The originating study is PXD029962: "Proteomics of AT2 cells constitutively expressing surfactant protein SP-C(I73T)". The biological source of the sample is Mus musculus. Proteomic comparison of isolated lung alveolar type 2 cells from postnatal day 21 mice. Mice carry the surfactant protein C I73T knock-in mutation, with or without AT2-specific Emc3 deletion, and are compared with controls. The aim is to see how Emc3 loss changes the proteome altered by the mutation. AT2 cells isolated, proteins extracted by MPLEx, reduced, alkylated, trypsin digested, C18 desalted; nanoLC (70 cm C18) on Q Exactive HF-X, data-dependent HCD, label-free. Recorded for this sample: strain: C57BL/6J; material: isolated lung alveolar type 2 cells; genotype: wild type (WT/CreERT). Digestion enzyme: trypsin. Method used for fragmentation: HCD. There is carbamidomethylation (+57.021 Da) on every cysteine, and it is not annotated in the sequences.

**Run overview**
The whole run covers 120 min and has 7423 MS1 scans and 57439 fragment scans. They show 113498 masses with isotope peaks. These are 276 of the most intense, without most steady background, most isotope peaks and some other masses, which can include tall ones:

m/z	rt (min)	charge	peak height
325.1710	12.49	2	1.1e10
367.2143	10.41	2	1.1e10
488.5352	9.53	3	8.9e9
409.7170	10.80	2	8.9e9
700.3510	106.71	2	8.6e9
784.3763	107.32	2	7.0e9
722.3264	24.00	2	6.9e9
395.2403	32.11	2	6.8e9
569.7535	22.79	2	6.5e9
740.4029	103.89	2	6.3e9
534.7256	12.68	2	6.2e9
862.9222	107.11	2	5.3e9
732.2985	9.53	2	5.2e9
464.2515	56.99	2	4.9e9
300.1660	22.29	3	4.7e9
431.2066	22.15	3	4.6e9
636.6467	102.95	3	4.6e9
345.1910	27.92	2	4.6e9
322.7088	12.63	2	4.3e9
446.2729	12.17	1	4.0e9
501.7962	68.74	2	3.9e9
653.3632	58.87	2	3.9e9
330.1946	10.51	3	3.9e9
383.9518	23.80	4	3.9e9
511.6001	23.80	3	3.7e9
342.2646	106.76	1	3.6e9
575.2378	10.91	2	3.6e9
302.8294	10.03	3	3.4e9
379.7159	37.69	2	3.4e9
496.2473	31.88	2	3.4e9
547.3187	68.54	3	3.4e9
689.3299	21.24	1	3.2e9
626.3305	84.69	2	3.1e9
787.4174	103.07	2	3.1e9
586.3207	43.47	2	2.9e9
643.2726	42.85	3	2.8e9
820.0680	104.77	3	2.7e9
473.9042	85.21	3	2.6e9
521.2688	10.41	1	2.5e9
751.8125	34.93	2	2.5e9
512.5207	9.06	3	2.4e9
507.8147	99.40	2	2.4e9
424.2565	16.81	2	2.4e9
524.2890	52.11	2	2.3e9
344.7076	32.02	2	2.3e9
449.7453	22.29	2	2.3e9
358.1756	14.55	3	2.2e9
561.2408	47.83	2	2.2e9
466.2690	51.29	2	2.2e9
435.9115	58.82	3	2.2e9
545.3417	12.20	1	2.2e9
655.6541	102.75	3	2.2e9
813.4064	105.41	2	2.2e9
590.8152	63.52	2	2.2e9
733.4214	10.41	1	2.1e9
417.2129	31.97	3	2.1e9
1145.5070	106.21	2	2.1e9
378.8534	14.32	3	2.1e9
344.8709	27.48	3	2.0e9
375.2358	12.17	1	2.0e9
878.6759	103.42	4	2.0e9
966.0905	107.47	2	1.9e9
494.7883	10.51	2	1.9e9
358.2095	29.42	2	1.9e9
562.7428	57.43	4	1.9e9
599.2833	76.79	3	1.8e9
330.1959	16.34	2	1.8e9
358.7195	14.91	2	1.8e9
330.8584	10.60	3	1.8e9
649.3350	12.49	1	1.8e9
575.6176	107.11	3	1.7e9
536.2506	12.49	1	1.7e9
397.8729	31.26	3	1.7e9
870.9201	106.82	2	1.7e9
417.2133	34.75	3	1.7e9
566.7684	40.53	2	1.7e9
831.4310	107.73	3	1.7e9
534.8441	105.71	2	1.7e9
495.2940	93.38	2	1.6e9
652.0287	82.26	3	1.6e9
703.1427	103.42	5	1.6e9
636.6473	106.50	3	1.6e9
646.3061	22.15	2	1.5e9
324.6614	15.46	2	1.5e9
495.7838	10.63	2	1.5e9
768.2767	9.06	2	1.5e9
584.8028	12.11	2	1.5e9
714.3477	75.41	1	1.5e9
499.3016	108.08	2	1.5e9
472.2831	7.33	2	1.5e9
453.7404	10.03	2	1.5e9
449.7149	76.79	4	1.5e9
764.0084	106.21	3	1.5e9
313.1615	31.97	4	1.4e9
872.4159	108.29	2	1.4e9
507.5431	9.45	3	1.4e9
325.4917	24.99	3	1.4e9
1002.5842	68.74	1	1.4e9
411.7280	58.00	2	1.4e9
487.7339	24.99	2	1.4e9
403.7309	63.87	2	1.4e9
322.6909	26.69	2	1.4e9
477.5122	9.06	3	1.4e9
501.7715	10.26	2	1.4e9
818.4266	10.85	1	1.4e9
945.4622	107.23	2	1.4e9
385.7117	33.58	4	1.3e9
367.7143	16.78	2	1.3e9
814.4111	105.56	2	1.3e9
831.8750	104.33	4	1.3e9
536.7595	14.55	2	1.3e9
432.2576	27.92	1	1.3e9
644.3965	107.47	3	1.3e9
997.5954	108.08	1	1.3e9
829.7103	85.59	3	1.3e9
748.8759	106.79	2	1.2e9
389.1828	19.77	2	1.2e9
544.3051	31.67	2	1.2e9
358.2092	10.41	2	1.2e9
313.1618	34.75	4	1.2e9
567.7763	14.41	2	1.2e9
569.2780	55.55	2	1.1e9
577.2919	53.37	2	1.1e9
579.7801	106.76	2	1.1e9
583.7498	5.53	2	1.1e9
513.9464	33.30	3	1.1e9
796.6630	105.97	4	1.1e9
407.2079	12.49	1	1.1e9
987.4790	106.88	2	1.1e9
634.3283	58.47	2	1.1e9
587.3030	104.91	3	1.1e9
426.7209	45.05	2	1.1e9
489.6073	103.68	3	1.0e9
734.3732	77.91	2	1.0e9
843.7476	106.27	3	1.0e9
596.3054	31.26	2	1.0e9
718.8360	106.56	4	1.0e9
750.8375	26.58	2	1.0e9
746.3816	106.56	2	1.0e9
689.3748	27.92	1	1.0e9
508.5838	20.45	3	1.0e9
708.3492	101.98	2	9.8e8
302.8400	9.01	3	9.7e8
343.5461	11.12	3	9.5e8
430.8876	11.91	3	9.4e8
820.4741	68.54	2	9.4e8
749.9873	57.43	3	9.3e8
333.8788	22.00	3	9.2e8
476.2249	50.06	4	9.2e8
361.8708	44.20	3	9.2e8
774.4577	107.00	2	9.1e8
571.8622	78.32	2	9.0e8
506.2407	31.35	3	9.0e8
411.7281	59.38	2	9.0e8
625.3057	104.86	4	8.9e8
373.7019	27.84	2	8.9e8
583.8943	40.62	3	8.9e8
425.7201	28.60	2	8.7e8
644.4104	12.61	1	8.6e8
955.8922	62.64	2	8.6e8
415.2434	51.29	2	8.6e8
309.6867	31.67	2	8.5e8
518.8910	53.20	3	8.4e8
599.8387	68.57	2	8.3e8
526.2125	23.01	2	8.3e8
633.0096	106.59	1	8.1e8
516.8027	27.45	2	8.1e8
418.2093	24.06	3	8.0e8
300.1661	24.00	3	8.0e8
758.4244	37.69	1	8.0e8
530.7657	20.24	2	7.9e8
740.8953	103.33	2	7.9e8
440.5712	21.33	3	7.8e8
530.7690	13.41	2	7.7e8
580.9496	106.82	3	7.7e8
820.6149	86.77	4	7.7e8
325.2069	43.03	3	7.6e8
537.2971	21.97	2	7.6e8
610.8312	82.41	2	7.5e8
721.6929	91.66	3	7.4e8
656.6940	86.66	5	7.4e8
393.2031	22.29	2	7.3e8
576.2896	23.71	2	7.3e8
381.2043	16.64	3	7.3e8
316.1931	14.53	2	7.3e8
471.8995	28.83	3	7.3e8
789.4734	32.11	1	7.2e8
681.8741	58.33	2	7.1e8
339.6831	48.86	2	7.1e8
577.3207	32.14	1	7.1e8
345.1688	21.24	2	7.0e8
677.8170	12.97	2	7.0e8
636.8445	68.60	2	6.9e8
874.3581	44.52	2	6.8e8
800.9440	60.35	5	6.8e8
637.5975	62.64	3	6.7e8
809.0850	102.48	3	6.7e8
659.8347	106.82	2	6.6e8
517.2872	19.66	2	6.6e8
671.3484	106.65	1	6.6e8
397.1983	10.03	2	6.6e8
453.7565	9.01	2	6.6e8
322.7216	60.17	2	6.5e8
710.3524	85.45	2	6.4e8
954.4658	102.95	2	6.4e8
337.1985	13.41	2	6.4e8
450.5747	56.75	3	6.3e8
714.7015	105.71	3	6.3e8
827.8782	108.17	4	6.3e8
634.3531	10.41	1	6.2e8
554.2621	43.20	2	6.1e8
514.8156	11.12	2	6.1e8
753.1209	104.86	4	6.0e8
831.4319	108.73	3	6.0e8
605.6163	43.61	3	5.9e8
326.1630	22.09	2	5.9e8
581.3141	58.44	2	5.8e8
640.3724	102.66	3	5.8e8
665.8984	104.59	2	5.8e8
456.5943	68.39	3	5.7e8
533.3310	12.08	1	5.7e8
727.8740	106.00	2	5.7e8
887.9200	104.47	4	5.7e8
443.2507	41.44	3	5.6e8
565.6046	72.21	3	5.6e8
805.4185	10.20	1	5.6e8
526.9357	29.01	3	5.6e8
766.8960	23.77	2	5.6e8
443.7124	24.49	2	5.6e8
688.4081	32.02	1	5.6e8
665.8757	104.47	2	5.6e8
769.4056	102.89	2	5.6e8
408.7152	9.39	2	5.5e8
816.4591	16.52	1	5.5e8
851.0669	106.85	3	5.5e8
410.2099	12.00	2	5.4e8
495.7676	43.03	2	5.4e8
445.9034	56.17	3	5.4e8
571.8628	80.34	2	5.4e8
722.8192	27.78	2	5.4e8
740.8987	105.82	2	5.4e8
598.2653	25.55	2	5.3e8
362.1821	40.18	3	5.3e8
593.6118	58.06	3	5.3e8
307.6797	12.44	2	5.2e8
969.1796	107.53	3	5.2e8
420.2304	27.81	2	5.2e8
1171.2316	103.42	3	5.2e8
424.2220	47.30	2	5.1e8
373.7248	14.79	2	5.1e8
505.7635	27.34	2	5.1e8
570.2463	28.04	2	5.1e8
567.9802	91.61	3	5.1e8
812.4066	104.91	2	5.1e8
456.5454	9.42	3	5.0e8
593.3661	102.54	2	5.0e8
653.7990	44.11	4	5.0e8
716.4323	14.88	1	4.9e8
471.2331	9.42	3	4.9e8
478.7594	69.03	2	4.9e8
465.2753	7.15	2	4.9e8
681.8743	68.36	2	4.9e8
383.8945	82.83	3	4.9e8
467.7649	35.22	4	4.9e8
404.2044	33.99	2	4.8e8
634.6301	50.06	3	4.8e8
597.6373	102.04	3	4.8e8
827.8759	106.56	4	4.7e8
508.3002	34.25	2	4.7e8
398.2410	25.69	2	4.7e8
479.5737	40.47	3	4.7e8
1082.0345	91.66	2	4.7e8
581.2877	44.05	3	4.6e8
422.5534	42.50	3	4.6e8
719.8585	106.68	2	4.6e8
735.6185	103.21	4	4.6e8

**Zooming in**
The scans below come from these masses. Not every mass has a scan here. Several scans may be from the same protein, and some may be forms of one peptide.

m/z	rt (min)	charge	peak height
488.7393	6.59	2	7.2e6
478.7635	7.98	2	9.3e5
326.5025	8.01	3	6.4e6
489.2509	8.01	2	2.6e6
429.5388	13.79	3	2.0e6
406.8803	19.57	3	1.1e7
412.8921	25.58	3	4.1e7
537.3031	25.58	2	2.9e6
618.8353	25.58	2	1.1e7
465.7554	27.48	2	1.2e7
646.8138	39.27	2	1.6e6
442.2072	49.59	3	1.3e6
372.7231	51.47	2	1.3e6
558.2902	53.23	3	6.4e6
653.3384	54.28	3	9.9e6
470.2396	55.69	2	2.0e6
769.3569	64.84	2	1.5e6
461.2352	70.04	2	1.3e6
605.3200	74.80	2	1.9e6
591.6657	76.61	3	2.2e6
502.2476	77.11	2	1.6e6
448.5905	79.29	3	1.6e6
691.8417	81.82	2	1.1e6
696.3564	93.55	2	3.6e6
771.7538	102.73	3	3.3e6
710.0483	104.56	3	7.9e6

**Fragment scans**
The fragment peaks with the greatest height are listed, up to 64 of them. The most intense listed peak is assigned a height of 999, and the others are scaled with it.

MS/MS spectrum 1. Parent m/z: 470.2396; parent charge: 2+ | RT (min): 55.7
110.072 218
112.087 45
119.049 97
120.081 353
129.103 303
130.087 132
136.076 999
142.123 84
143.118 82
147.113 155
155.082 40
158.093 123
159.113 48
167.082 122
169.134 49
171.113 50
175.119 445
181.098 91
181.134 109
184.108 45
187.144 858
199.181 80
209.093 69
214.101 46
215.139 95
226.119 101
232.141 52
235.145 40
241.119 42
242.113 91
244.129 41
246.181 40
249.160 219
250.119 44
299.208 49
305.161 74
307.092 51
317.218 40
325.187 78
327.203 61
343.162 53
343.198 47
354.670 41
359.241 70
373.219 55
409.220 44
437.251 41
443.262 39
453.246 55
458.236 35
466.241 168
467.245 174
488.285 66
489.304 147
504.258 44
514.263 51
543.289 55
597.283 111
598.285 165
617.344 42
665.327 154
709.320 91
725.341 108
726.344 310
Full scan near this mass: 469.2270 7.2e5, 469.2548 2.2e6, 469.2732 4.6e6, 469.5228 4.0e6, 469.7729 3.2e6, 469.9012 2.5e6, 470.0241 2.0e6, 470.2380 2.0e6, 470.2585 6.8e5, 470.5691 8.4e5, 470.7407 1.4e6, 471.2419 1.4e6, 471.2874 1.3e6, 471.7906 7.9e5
Proposed peptide: TIQMGSFR (confidence 0.99)
Annotation: 175.12 y1, 409.22 y3, 466.24 y4, 597.28 y5, 725.34 y6, 215.14 b2, 343.20 b3, 158.09 y1-NH3, 305.16 y2-NH3, 325.19 b3-H2O, 187.14 a2, 112.09 immonium R-NH3, 120.08 immonium F

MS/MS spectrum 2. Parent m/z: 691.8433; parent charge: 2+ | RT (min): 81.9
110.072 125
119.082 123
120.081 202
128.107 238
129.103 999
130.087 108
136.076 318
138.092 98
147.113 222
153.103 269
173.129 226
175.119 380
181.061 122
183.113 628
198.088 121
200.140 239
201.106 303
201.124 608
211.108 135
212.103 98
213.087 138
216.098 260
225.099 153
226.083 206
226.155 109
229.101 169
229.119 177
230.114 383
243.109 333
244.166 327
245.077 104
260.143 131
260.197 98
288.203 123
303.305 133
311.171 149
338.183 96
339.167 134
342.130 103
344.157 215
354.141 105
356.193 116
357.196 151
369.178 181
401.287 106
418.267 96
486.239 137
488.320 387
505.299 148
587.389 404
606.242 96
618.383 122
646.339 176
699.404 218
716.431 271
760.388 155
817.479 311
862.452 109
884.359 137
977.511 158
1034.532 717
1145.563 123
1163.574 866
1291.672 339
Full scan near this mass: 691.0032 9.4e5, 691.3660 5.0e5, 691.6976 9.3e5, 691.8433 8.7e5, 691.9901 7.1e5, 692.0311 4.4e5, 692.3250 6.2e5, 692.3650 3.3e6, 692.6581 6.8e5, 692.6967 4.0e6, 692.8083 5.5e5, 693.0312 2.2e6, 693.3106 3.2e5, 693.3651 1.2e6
Proposed peptide: EVEYDELSSALK (confidence 0.90)
Annotation: 147.11 y1, 260.20 y2, 418.27 y4, 505.30 y5, 618.38 y6, 862.45 y8, 229.12 b2, 129.10 y1-H2O, 130.09 y1-NH3, 211.11 b2-H2O, 201.12 a2, 136.08 immonium Y
Another precursor seems to contribute: VTQNLPMKEGCTEVSLLR [z=3] - 175.12 y1, 288.20 y2, 401.29 y3, 488.32 y4, 587.39 y5, 716.43 y6, 817.48 y7, 977.51 y8, 1034.53 y9, 1163.57 y10, 1291.67 y11

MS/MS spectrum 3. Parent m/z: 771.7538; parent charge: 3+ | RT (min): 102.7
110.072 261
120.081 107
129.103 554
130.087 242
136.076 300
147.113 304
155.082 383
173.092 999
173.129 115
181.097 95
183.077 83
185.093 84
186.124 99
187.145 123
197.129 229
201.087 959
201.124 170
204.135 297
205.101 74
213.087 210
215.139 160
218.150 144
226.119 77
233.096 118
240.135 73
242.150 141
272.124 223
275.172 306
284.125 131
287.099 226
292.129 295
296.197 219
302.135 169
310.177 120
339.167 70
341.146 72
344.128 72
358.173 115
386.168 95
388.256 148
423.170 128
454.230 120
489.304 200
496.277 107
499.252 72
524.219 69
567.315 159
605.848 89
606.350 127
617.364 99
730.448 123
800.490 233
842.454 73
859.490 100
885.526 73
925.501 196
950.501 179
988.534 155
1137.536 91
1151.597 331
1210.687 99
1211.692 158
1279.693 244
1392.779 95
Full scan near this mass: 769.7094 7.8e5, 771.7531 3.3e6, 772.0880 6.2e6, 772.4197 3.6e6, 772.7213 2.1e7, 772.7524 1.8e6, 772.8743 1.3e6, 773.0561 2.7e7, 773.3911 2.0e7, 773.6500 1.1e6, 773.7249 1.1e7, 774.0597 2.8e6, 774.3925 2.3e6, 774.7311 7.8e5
Proposed peptide: ITVVYAENGTVLQGTTVASVYK (confidence 0.90)
Annotation: 147.11 y1, 310.18 y2, 496.28 y4, 567.32 y5, 925.50 y9, 215.14 b2, 129.10 y1-H2O, 130.09 y1-NH3, 197.13 b2-H2O, 296.20 b3-H2O, 187.15 a2, 136.08 immonium Y

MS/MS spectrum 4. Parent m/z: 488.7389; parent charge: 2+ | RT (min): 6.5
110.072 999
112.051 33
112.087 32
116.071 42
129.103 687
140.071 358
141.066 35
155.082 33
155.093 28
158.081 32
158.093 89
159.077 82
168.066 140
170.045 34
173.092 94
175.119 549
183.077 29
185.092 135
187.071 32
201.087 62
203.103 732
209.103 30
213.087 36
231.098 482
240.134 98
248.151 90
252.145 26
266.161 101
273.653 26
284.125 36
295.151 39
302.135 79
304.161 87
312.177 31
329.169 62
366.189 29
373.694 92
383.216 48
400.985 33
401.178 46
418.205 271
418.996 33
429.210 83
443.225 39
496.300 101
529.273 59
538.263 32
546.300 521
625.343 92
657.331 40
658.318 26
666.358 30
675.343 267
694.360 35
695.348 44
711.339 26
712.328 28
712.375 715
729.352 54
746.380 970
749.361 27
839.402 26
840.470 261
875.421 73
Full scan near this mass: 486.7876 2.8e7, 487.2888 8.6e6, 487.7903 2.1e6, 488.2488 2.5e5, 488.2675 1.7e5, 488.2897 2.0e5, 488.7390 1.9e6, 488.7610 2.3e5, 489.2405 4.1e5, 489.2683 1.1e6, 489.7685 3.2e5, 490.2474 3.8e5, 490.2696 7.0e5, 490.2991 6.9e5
Proposed peptide: TEAEKNER (confidence 0.99)
Annotation: 175.12 y1, 304.16 y2, 418.21 y3, 546.30 y4, 273.65 y4 2+, 675.34 y5, 746.38 y6, 373.69 y6 2+, 875.42 y7, 231.10 b2, 302.14 b3, 158.09 y1-NH3, 401.18 y3-NH3, 529.27 y4-NH3, 657.33 y5-H2O, 658.32 y5-NH3, 329.17 y5-H2O 2+, 729.35 y6-NH3, 429.21 y7-H2O 2+, 213.09 b2-H2O, 284.13 b3-H2O, 203.10 a2, 173.09 EA-CO internal, 183.08 EA-H2O internal, 201.09 EA internal, 443.23 AEKN internal, 112.09 immonium R-NH3

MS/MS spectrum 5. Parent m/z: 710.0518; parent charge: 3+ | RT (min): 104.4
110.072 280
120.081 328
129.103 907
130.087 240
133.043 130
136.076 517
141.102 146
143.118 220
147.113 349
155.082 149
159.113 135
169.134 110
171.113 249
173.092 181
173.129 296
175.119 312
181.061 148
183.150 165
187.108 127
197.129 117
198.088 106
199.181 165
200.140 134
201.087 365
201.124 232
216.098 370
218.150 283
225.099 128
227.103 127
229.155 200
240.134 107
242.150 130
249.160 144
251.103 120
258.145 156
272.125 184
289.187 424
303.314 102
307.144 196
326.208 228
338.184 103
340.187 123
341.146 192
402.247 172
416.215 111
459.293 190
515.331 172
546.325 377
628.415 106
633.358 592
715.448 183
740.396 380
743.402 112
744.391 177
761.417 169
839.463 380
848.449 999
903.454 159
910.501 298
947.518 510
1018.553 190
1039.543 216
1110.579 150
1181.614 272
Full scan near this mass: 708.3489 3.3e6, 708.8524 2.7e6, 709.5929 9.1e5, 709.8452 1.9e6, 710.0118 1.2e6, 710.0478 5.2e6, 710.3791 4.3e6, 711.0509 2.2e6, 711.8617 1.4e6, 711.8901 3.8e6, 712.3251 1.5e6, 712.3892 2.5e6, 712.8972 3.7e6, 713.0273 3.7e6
Proposed peptide: KSQGPLEVAEAAVSQSSGLAAK (confidence 0.99)
Annotation: 147.11 y1, 218.15 y2, 289.19 y3, 459.29 y5, 546.33 y6, 633.36 y7, 761.42 y8, 848.45 y9, 947.52 y10, 1018.55 y11, 740.40 b7, 839.46 b8, 910.50 b9, 1039.54 b10, 1110.58 b11, 1181.61 b12, 129.10 y1-H2O, 130.09 y1-NH3, 200.14 y2-H2O, 201.12 y2-NH3, 743.40 y8-H2O, 744.39 y8-NH3, 416.22 y9-NH3 2+, 143.12 VA-CO internal, 155.08 GP internal, 159.11 VS-CO internal, 171.11 VA internal, 173.09 AE-CO internal, 187.11 VS internal, 198.09 SQ-H2O internal, 201.09 AE internal, 216.10 SQ internal, 240.13 AVS-H2O internal, 242.15 AAV internal, 258.15 AVS internal, 272.13 AEA internal, 340.19 PLE internal

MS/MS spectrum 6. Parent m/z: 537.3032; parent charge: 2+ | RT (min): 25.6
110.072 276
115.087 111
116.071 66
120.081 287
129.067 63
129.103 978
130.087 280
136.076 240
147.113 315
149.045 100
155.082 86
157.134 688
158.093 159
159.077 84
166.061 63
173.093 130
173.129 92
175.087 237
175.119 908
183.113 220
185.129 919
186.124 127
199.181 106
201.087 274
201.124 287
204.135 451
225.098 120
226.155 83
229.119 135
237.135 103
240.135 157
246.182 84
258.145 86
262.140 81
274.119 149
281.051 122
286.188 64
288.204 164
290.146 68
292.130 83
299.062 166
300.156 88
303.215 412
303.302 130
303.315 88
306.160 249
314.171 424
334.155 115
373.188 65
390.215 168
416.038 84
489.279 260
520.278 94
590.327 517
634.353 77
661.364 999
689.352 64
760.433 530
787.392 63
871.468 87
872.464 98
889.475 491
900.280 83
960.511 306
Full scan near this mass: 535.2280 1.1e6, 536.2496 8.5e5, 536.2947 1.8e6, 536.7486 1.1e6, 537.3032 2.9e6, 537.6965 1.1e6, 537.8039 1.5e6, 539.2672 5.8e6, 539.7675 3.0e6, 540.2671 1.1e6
Proposed peptide: LAEVATGEKR (confidence 0.99)
Annotation: 175.12 y1, 303.22 y2, 489.28 y4, 590.33 y5, 661.36 y6, 760.43 y7, 889.48 y8, 960.51 y9, 185.13 b2, 314.17 b3, 158.09 y1-NH3, 286.19 y2-NH3, 871.47 y8-H2O, 157.13 a2, 155.08 AT-H2O internal, 159.08 TG internal, 173.09 AT internal, 201.09 AE internal, 201.12 EV-CO internal, 229.12 EV internal, 240.14 EK-H2O internal, 258.15 EK internal, 300.16 AEV internal

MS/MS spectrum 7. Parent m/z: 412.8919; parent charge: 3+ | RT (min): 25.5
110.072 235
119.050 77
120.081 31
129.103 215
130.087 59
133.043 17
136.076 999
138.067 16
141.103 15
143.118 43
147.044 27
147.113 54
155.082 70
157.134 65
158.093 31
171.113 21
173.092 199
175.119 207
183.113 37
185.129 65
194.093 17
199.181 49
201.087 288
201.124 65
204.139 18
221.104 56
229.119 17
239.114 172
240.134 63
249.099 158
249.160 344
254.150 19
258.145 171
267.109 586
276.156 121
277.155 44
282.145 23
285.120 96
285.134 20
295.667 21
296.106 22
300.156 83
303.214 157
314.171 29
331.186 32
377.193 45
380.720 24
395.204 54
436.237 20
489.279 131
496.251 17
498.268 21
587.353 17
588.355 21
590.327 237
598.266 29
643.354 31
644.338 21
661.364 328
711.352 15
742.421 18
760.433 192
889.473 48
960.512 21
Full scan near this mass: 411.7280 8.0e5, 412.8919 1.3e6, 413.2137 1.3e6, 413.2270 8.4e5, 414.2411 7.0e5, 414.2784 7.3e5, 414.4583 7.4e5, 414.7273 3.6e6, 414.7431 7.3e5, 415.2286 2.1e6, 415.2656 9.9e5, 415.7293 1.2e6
Relative to scan 6, this peptide measures about 163.06 Da heavier. The two peak together, so the shorter may have broken off the longer in the ion source. The peaks in common include scan 6's y1, y2, y4, y5, y6, y7, y8 and y9.
Proposed peptide: YLAEVATGEKR (confidence 0.99)
Annotation: 175.12 y1, 303.21 y2, 489.28 y4, 590.33 y5, 295.67 y5 2+, 661.36 y6, 331.19 y6 2+, 760.43 y7, 380.72 y7 2+, 889.47 y8, 960.51 y9, 277.16 b2, 158.09 y1-NH3, 643.35 y6-H2O, 644.34 y6-NH3, 742.42 y7-H2O, 436.24 y8-H2O 2+, 249.16 a2, 143.12 VA-CO internal, 155.08 AT-H2O internal, 157.13 LA-CO internal, 171.11 VA internal, 173.09 AT internal, 185.13 LA internal, 201.09 AE internal, 201.12 EV-CO internal, 229.12 EV internal, 240.13 EK-H2O internal, 258.15 EK internal, 282.15 AEV-H2O internal, 300.16 AEV internal, 314.17 LAE internal, 136.08 immonium Y

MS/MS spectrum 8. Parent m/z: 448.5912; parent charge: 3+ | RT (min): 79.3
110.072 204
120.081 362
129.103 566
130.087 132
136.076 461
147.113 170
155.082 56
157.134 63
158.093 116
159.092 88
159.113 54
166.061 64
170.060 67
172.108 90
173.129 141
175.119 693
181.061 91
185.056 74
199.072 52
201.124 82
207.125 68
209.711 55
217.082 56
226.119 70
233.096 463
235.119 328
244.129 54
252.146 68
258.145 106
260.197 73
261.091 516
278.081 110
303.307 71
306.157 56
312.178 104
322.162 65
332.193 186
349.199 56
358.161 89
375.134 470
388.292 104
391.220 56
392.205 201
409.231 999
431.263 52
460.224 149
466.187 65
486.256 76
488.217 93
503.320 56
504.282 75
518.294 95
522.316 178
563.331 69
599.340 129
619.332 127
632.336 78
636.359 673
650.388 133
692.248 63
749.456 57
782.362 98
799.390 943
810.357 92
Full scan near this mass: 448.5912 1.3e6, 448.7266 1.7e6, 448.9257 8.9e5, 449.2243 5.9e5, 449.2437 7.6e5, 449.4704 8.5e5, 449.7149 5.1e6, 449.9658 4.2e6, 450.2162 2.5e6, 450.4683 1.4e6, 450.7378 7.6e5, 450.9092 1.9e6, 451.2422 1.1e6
Proposed peptide: KLEDLLNSVGQK (confidence 0.90)
Annotation: 147.11 y1, 332.19 y3, 431.26 y4, 518.29 y5, 632.34 y6, 486.26 b4, 599.34 b5, 129.10 y1-H2O, 130.09 y1-NH3, 258.15 y2-NH3, 235.12 b4-NH3 2+

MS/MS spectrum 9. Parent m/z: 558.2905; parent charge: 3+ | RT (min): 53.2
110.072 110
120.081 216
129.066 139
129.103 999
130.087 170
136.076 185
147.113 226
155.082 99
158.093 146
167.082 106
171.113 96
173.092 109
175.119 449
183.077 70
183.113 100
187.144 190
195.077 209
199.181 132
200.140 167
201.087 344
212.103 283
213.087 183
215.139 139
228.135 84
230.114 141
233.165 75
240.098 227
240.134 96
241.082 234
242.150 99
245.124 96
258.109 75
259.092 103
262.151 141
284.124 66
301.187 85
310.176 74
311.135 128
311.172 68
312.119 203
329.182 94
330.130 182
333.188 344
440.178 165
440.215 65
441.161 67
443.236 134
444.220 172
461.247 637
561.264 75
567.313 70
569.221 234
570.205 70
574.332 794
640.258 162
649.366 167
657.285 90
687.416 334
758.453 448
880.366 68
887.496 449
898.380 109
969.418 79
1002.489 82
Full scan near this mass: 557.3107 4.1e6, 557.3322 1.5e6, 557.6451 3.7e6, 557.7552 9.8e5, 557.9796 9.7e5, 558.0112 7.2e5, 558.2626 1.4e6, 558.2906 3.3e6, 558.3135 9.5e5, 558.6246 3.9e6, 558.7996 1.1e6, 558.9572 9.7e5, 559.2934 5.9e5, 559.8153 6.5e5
Proposed peptide: QEAEEAKEALLQASR (confidence 0.99)
Annotation: 175.12 y1, 262.15 y2, 333.19 y3, 461.25 y4, 574.33 y5, 687.42 y6, 758.45 y7, 887.50 y8, 258.11 b2, 158.09 y1-NH3, 245.12 y2-NH3, 443.24 y4-H2O, 444.22 y4-NH3, 240.10 b2-H2O, 241.08 b2-NH3, 311.14 b3-H2O, 312.12 b3-NH3, 440.18 b4-H2O, 441.16 b4-NH3, 569.22 b5-H2O, 570.21 b5-NH3, 640.26 b6-H2O, 898.38 b8-NH3, 969.42 b9-NH3, 230.11 a2, 173.09 EA-CO internal, 183.08 EA-H2O internal, 200.14 AK internal, 201.09 EA internal, 242.15 LQ internal, 259.09 EE internal, 311.17 EAK-H2O internal, 329.18 EAK internal, 330.13 EAE internal

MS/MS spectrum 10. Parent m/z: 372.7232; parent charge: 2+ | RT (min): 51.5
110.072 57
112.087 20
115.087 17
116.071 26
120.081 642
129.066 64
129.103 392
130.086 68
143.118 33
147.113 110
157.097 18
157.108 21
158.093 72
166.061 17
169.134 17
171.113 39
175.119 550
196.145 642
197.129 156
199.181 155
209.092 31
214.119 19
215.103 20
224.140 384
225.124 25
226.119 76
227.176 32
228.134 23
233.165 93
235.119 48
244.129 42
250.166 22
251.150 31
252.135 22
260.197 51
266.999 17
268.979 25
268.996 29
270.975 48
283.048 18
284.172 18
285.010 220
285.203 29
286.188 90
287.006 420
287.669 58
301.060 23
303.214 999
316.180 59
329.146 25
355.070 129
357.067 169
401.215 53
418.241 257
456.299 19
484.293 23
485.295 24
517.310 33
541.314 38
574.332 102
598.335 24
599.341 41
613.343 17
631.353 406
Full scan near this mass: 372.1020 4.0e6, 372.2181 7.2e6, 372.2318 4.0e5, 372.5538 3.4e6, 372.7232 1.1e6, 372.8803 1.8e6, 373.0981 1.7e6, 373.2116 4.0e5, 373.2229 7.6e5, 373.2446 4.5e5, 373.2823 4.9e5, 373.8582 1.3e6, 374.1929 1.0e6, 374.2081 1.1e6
Proposed peptide: LGGVDKR (confidence 0.99)
Annotation: 175.12 y1, 303.21 y2, 418.24 y3, 517.31 y4, 574.33 y5, 287.67 y5 2+, 631.35 y6, 316.18 y6 2+, 171.11 b2, 228.13 b3, 157.11 y1-H2O, 158.09 y1-NH3, 285.20 y2-H2O, 286.19 y2-NH3, 401.22 y3-NH3, 613.34 y6-H2O, 143.12 a2, 214.12 GGV internal, 329.15 GGVD internal, 112.09 immonium R-NH3

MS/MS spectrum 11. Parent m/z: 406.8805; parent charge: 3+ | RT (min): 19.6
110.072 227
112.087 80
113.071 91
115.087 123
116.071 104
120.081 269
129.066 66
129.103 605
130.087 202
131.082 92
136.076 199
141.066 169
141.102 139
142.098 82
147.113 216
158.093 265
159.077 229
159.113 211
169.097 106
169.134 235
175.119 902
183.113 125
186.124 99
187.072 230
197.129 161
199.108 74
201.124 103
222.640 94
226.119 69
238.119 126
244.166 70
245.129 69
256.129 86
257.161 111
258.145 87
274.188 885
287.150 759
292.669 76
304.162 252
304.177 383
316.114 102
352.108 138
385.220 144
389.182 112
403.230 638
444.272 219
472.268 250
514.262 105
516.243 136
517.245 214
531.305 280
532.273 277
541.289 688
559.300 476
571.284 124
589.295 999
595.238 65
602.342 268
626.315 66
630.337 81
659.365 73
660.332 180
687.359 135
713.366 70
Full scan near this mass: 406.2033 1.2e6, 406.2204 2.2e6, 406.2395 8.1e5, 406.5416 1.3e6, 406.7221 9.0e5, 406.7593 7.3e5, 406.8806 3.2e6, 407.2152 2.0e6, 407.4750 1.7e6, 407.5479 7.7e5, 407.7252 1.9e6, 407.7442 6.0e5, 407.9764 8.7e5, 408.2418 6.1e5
Proposed peptide: FRPASAGEEVR (confidence 0.99)
Annotation: 175.12 y1, 274.19 y2, 403.23 y3, 532.27 y4, 589.30 y5, 660.33 y6, 304.18 b2, 472.27 b4, 559.30 b5, 630.34 b6, 687.36 b7, 158.09 y1-NH3, 257.16 y2-NH3, 385.22 y3-H2O, 514.26 y4-H2O, 571.28 y5-H2O, 287.15 b2-NH3, 541.29 b5-H2O, 444.27 a4, 531.31 a5, 602.34 a6, 659.37 a7, 129.07 AG internal, 131.08 AS-CO internal, 141.07 AS-H2O internal, 141.10 PA-CO internal, 159.08 AS internal, 169.10 PA internal, 187.07 GE internal, 238.12 PAS-H2O internal, 256.13 PAS internal, 316.11 GEE internal, 112.09 immonium R-NH3, 120.08 immonium F

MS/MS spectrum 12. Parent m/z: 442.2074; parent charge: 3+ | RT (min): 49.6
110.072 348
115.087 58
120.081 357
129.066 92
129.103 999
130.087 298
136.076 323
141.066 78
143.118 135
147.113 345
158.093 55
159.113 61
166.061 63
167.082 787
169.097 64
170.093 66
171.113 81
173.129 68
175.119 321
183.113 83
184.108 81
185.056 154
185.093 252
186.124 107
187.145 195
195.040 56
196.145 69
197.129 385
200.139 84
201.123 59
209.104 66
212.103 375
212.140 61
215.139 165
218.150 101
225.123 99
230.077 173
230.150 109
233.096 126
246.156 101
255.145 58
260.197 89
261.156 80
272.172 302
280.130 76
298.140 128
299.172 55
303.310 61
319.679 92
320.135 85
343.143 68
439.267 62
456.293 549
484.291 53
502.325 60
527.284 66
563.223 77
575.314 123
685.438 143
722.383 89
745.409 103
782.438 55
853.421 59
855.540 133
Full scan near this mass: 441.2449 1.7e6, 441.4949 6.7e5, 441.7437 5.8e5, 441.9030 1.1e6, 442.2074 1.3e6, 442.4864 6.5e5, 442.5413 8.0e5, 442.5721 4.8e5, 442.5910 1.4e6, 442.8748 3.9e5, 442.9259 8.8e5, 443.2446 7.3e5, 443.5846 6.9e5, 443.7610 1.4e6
Proposed peptide: EMPNMFGKENK (confidence 0.90)
Annotation: 147.11 y1, 261.16 y2, 575.31 y5, 722.38 y6, 853.42 y7, 129.10 y1-H2O, 130.09 y1-NH3, 233.10 a2, 120.08 immonium F

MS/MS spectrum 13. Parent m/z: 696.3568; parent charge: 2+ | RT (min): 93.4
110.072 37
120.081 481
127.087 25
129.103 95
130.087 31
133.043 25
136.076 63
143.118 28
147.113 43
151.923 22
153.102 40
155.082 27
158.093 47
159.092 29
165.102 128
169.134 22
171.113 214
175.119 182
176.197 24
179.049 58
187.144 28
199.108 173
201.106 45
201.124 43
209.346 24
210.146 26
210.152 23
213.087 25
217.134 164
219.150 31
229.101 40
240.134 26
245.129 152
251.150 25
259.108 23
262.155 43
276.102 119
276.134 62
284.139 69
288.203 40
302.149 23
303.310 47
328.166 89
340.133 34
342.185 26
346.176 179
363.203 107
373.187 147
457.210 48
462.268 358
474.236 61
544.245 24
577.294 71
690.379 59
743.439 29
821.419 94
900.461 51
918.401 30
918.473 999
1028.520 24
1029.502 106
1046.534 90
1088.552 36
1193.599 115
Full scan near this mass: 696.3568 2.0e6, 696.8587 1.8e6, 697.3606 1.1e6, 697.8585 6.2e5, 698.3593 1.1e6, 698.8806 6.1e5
Proposed peptide: TPFQPMLDSSIR (confidence 0.99)
Annotation: 175.12 y1, 288.20 y2, 462.27 y4, 577.29 y5, 690.38 y6, 821.42 y7, 918.47 y8, 1046.53 y9, 1193.60 y10, 199.11 b2, 346.18 b3, 474.24 b4, 158.09 y1-NH3, 900.46 y8-H2O, 1028.52 y9-H2O, 1029.50 y9-NH3, 328.17 b3-H2O, 457.21 b4-NH3, 171.11 a2, 201.11 PM-CO internal, 201.12 SI internal, 217.13 PF-CO internal, 229.10 PM internal, 245.13 PF internal, 276.13 FQ internal, 342.19 PML internal, 373.19 PFQ internal, 544.25 PMLDS internal, 120.08 immonium F

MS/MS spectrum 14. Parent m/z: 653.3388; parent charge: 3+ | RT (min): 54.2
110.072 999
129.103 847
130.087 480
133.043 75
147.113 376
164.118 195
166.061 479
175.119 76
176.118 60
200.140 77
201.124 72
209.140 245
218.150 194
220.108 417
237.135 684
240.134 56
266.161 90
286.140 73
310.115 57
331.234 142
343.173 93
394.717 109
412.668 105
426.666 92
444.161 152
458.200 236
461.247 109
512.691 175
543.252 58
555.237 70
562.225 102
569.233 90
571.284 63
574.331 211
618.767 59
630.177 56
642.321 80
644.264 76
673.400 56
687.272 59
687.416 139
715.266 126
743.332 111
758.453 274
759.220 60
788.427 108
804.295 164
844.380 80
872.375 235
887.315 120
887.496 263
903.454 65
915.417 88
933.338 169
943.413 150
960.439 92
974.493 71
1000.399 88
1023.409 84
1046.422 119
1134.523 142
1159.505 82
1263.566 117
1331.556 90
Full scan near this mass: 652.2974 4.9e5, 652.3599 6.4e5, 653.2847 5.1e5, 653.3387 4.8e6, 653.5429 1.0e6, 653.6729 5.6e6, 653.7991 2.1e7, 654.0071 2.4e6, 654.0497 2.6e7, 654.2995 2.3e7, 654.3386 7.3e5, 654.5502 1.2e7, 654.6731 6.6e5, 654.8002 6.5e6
Relative to scan 9, the neutral mass is about 285.14 Da heavier. Shared peaks include scan 9's y1, y4, y5, y6, y7 and y8. Moved by the same mass: that scan's b2 to 543.25 (b4 here).
Proposed peptide: ERQEAEEAKEALLQASR (confidence 0.99)
Annotation: 175.12 y1, 461.25 y4, 574.33 y5, 687.42 y6, 758.45 y7, 887.50 y8, 543.25 b4, 743.33 b6, 872.38 b7, 943.41 b8, 844.38 a7, 915.42 a8
Another precursor seems to contribute: VHKECCHGDLLECADDRADLAK [z=4] - 147.11 y1, 218.15 y2, 237.14 b2, 331.23 y3, 673.40 y6, 788.43 y7, 903.45 y8, 974.49 y9, 1134.52 y10, 1263.57 y11

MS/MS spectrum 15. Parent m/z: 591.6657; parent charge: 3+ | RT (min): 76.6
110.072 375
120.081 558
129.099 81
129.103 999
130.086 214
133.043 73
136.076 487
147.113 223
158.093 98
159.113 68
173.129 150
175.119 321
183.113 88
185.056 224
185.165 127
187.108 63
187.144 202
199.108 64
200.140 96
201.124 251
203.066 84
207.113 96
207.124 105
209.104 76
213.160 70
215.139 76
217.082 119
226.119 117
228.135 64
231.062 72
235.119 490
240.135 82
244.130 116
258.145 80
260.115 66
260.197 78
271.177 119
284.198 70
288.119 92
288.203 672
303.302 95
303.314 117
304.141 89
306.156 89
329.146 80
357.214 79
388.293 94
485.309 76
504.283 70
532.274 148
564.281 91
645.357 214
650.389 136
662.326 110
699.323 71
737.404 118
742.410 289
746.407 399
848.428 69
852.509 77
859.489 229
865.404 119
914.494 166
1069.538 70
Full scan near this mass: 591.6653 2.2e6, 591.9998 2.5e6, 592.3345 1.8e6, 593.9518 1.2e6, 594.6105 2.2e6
Proposed peptide: KLDKTGDGVITIEDLR (confidence 0.98)
Annotation: 175.12 y1, 288.20 y2, 532.27 y4, 645.36 y5, 746.41 y6, 859.49 y7, 357.21 b3, 485.31 b4, 914.49 b9, 158.09 y1-NH3, 271.18 y2-NH3, 329.15 GDGV internal

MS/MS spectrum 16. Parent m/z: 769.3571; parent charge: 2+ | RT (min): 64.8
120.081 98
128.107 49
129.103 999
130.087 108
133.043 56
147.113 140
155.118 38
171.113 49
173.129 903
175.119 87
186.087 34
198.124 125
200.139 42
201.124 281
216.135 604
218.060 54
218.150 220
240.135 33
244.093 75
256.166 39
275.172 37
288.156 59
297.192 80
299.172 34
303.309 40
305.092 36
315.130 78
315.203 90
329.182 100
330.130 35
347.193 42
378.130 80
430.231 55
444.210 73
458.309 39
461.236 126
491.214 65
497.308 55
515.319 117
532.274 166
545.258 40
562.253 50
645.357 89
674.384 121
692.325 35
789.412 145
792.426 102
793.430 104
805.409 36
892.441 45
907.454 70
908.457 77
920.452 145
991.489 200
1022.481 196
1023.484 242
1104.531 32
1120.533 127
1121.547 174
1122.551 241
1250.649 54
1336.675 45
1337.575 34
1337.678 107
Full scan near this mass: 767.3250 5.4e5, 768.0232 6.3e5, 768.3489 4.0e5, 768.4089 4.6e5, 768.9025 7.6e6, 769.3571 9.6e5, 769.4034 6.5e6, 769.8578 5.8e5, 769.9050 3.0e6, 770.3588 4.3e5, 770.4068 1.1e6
Proposed peptide: LSGCEAMDSEALVR (confidence 0.99)
Annotation: 175.12 y1, 458.31 y4, 674.38 y6, 789.41 y7, 920.45 y8, 991.49 y9, 1120.53 y10, 1337.58 y12, 201.12 b2, 240.14 b3-H2O, 173.13 a2, 305.09 SGC internal, 133.04 immonium C(cam)

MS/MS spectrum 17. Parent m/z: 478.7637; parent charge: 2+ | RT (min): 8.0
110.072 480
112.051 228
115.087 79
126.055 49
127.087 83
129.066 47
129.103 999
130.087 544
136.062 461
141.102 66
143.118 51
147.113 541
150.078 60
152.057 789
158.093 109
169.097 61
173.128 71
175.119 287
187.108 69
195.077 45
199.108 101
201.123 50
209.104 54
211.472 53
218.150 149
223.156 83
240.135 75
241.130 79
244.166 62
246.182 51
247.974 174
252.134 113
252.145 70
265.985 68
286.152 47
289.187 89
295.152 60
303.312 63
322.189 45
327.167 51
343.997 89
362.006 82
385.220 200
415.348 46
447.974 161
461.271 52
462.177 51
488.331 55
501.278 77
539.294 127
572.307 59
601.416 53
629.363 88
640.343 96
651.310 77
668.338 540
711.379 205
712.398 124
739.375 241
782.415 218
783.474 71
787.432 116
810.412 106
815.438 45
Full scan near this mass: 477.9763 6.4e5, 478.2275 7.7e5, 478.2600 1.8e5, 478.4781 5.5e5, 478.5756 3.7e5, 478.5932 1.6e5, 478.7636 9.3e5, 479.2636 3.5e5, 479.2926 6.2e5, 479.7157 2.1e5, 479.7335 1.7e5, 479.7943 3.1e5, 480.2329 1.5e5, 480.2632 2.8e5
Proposed peptide: RVEPGEAAK (confidence 0.98)
Annotation: 147.11 y1, 218.15 y2, 289.19 y3, 572.31 y6, 385.22 b3, 539.29 b5, 668.34 b6, 739.38 b7, 810.41 b8, 129.10 y1-H2O, 130.09 y1-NH3, 201.12 y2-NH3, 651.31 b6-NH3, 640.34 a6, 711.38 a7, 782.42 a8

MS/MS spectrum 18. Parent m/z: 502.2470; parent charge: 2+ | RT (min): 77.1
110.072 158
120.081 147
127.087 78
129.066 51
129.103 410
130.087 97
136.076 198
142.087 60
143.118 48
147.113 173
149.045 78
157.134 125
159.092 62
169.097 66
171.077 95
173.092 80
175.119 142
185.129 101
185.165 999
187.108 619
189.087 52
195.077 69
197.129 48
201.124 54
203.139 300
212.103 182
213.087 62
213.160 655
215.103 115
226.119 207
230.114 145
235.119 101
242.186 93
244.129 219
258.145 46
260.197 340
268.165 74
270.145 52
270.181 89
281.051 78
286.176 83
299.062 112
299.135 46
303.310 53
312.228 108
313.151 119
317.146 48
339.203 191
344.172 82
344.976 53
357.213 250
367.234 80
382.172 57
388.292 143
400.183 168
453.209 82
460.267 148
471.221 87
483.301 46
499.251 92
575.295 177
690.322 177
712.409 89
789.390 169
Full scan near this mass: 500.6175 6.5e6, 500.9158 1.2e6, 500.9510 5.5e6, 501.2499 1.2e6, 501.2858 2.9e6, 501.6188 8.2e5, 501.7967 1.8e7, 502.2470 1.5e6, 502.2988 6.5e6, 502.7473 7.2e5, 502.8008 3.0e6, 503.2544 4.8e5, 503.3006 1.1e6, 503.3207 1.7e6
Proposed peptide: DVVDDVWR (confidence 0.99)
Annotation: 175.12 y1, 460.27 y3, 575.30 y4, 690.32 y5, 789.39 y6, 215.10 b2, 344.17 y2-NH3, 187.11 a2, 286.18 a3, 159.09 immonium W

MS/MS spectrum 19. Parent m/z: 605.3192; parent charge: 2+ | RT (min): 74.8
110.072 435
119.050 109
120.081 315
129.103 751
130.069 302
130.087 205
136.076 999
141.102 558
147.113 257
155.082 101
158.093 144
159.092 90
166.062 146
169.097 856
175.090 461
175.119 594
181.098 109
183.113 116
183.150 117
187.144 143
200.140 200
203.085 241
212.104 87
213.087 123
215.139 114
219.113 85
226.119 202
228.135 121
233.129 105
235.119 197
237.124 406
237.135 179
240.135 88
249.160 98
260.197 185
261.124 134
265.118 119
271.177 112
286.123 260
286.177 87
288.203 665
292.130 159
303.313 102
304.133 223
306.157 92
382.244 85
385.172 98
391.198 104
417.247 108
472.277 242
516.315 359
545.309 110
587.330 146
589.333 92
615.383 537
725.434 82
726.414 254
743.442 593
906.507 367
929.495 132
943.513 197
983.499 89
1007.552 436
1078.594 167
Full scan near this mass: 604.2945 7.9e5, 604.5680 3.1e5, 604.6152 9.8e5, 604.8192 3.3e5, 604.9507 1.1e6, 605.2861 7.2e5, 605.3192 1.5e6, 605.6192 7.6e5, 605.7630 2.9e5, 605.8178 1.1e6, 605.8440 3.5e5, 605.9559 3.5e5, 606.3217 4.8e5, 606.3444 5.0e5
Proposed peptide: MATYQVVELR (confidence 0.99)
Annotation: 175.12 y1, 288.20 y2, 417.25 y3, 516.32 y4, 615.38 y5, 743.44 y6, 906.51 y7, 1007.55 y8, 1078.59 y9, 203.09 b2, 304.13 b3, 158.09 y1-NH3, 271.18 y2-NH3, 725.43 y6-H2O, 726.41 y6-NH3, 286.12 b3-H2O, 175.09 a2, 200.14 QV-CO internal, 228.14 QV internal, 237.12 TY-CO internal, 265.12 TY internal, 292.13 YQ internal, 391.20 YQV internal, 136.08 immonium Y

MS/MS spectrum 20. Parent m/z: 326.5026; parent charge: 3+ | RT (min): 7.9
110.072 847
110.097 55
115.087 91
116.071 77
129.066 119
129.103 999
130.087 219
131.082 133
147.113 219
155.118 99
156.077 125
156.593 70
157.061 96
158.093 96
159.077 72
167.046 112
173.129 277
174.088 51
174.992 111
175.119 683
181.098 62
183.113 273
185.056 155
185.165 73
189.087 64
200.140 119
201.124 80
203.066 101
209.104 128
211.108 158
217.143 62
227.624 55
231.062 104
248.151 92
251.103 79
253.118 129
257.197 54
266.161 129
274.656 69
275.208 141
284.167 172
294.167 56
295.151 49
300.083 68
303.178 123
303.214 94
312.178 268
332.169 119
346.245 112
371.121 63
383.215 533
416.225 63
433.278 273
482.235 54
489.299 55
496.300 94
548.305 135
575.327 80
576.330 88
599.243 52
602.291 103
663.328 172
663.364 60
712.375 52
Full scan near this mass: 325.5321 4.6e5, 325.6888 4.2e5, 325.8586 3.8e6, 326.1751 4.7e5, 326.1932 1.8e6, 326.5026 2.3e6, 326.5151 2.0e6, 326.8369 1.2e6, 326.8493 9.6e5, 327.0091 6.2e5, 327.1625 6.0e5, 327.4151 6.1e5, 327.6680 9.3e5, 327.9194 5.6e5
Proposed peptide: NSLDDSAKK (confidence 0.99)
Annotation: 147.11 y1, 275.21 y2, 346.25 y3, 433.28 y4, 217.14 y4 2+, 548.31 y5, 274.66 y5 2+, 663.33 y6, 332.17 y6 2+, 129.10 y1-H2O, 130.09 y1-NH3, 257.20 y2-H2O, 185.06 b2-NH3, 174.09 a2

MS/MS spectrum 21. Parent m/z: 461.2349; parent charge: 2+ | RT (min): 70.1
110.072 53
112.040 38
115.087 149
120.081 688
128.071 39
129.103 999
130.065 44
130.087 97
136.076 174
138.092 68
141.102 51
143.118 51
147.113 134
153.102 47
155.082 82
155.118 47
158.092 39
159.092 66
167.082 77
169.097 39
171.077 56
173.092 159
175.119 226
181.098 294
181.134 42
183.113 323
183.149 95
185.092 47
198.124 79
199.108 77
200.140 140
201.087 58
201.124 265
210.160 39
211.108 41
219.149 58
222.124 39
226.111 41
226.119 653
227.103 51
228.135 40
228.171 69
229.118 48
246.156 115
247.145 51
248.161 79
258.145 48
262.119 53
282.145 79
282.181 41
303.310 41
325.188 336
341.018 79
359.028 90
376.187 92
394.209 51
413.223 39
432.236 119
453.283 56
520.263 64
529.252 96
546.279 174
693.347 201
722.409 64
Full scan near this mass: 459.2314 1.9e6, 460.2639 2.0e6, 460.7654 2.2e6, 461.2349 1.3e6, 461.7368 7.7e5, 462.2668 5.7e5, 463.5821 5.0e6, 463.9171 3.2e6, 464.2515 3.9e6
Proposed peptide: EVFNWAR (confidence 0.98)
Annotation: 175.12 y1, 246.16 y2, 432.24 y3, 546.28 y4, 693.35 y5, 229.12 b2, 376.19 b3, 158.09 y1-NH3, 529.25 y4-NH3, 211.11 b2-H2O, 201.12 a2, 120.08 immonium F, 159.09 immonium W

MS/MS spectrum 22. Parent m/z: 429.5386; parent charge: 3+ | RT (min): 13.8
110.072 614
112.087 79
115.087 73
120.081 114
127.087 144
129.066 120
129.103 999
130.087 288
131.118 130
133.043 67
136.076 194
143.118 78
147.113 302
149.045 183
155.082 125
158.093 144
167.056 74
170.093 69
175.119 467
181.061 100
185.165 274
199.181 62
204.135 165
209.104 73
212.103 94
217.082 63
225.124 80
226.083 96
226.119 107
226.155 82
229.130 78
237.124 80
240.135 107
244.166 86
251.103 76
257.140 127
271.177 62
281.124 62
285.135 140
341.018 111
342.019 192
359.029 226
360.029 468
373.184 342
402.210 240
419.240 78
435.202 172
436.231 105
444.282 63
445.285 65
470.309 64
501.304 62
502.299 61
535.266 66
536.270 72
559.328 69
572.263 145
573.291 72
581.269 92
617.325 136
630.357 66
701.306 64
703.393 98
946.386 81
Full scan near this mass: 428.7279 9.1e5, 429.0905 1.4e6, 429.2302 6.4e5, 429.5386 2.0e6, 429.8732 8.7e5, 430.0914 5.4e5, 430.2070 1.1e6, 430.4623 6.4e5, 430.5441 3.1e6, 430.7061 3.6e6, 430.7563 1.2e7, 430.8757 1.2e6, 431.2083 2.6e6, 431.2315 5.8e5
Proposed peptide: VLQNMEHCQK (confidence 0.99)
Annotation: 147.11 y1, 435.20 y3, 572.26 y4, 701.31 y5, 946.39 y7, 129.10 y1-H2O, 130.09 y1-NH3, 185.17 a2, 110.07 immonium H, 133.04 immonium C(cam)

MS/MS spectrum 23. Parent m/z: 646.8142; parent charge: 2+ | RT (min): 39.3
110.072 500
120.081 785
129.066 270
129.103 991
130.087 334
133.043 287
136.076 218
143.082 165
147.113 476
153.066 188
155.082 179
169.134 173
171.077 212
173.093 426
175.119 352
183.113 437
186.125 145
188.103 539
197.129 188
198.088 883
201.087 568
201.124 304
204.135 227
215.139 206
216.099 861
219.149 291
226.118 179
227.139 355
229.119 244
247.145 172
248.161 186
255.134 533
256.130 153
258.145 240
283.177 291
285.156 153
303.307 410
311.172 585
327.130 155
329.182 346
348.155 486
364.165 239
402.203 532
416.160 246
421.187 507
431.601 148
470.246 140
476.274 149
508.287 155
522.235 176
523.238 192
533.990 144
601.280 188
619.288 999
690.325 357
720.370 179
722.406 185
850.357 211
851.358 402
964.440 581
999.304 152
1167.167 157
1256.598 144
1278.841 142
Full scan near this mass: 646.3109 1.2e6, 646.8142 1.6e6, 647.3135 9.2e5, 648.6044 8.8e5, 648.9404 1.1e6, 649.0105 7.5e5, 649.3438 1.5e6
Proposed peptide: not identified

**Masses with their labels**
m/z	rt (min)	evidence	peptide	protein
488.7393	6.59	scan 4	TEAEKNER	Msn (or a close relative)
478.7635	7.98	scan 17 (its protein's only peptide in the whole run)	RVEPGEAAK	UPF0690 protein C1orf52 homolog (Q9CWU4) (rests on one peptide)
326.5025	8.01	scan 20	NSLDDSAKK	Spcs2
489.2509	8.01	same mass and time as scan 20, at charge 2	NSLDDSAKK	Spcs2
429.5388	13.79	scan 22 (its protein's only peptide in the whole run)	VLQNMEHCQK	Saal1 (rests on one peptide)
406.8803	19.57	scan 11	FRPASAGEEVR	Tor1aip1
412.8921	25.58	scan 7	YLAEVATGEKR	Ywhag
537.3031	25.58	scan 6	LAEVATGEKR	Ywhag
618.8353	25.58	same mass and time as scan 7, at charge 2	YLAEVATGEKR	Ywhag
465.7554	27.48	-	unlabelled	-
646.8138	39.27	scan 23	unlabelled	-
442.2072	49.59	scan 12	EMPNMFGKENK	Ehd4
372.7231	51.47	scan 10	LGGVDKR	Slc25a5
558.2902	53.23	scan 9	QEAEEAKEALLQASR	Msn
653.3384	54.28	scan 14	ERQEAEEAKEALLQASR	Msn
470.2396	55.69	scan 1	TIQMGSFR	Cnpy2
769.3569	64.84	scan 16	LSGCEAMDSEALVR	Ces2g
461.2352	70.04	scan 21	EVFNWAR	Dync2h1
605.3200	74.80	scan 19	MATYQVVELR	Sun2
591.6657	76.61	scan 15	KLDKTGDGVITIEDLR	Capsl
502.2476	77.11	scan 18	DVVDDVWR	Dync2h1
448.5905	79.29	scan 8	KLEDLLNSVGQK	Dync2h1
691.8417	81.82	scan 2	EVEYDELSSALK	Dync2h1
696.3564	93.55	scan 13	TPFQPMLDSSIR	Tns1
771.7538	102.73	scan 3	ITVVYAENGTVLQGTTVASVYK	Pon1
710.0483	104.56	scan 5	KSQGPLEVAEAAVSQSSGLAAK	Macroh2a2

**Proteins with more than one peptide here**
- Scans 2, 8, 18 and 21: 4 peptides of Cytoplasmic dynein 2 heavy chain 1 (Dync2h1, Q45VK7). These scans cover residues 229-236, 1933-1944, 2211-2217 and 3128-3139 of its 4306 residues.
- Scans 4, 9 and 14: 3 peptides of Moesin (Msn, P26041). These scans cover residues 392-408 and 510-517 of its 577 residues. 1 of the peptides could also come from a close relative.
- Scans 6 and 7: 2 peptides of 14-3-3 protein gamma (Ywhag, P61982). These scans cover residues 133-143 of its 247 residues.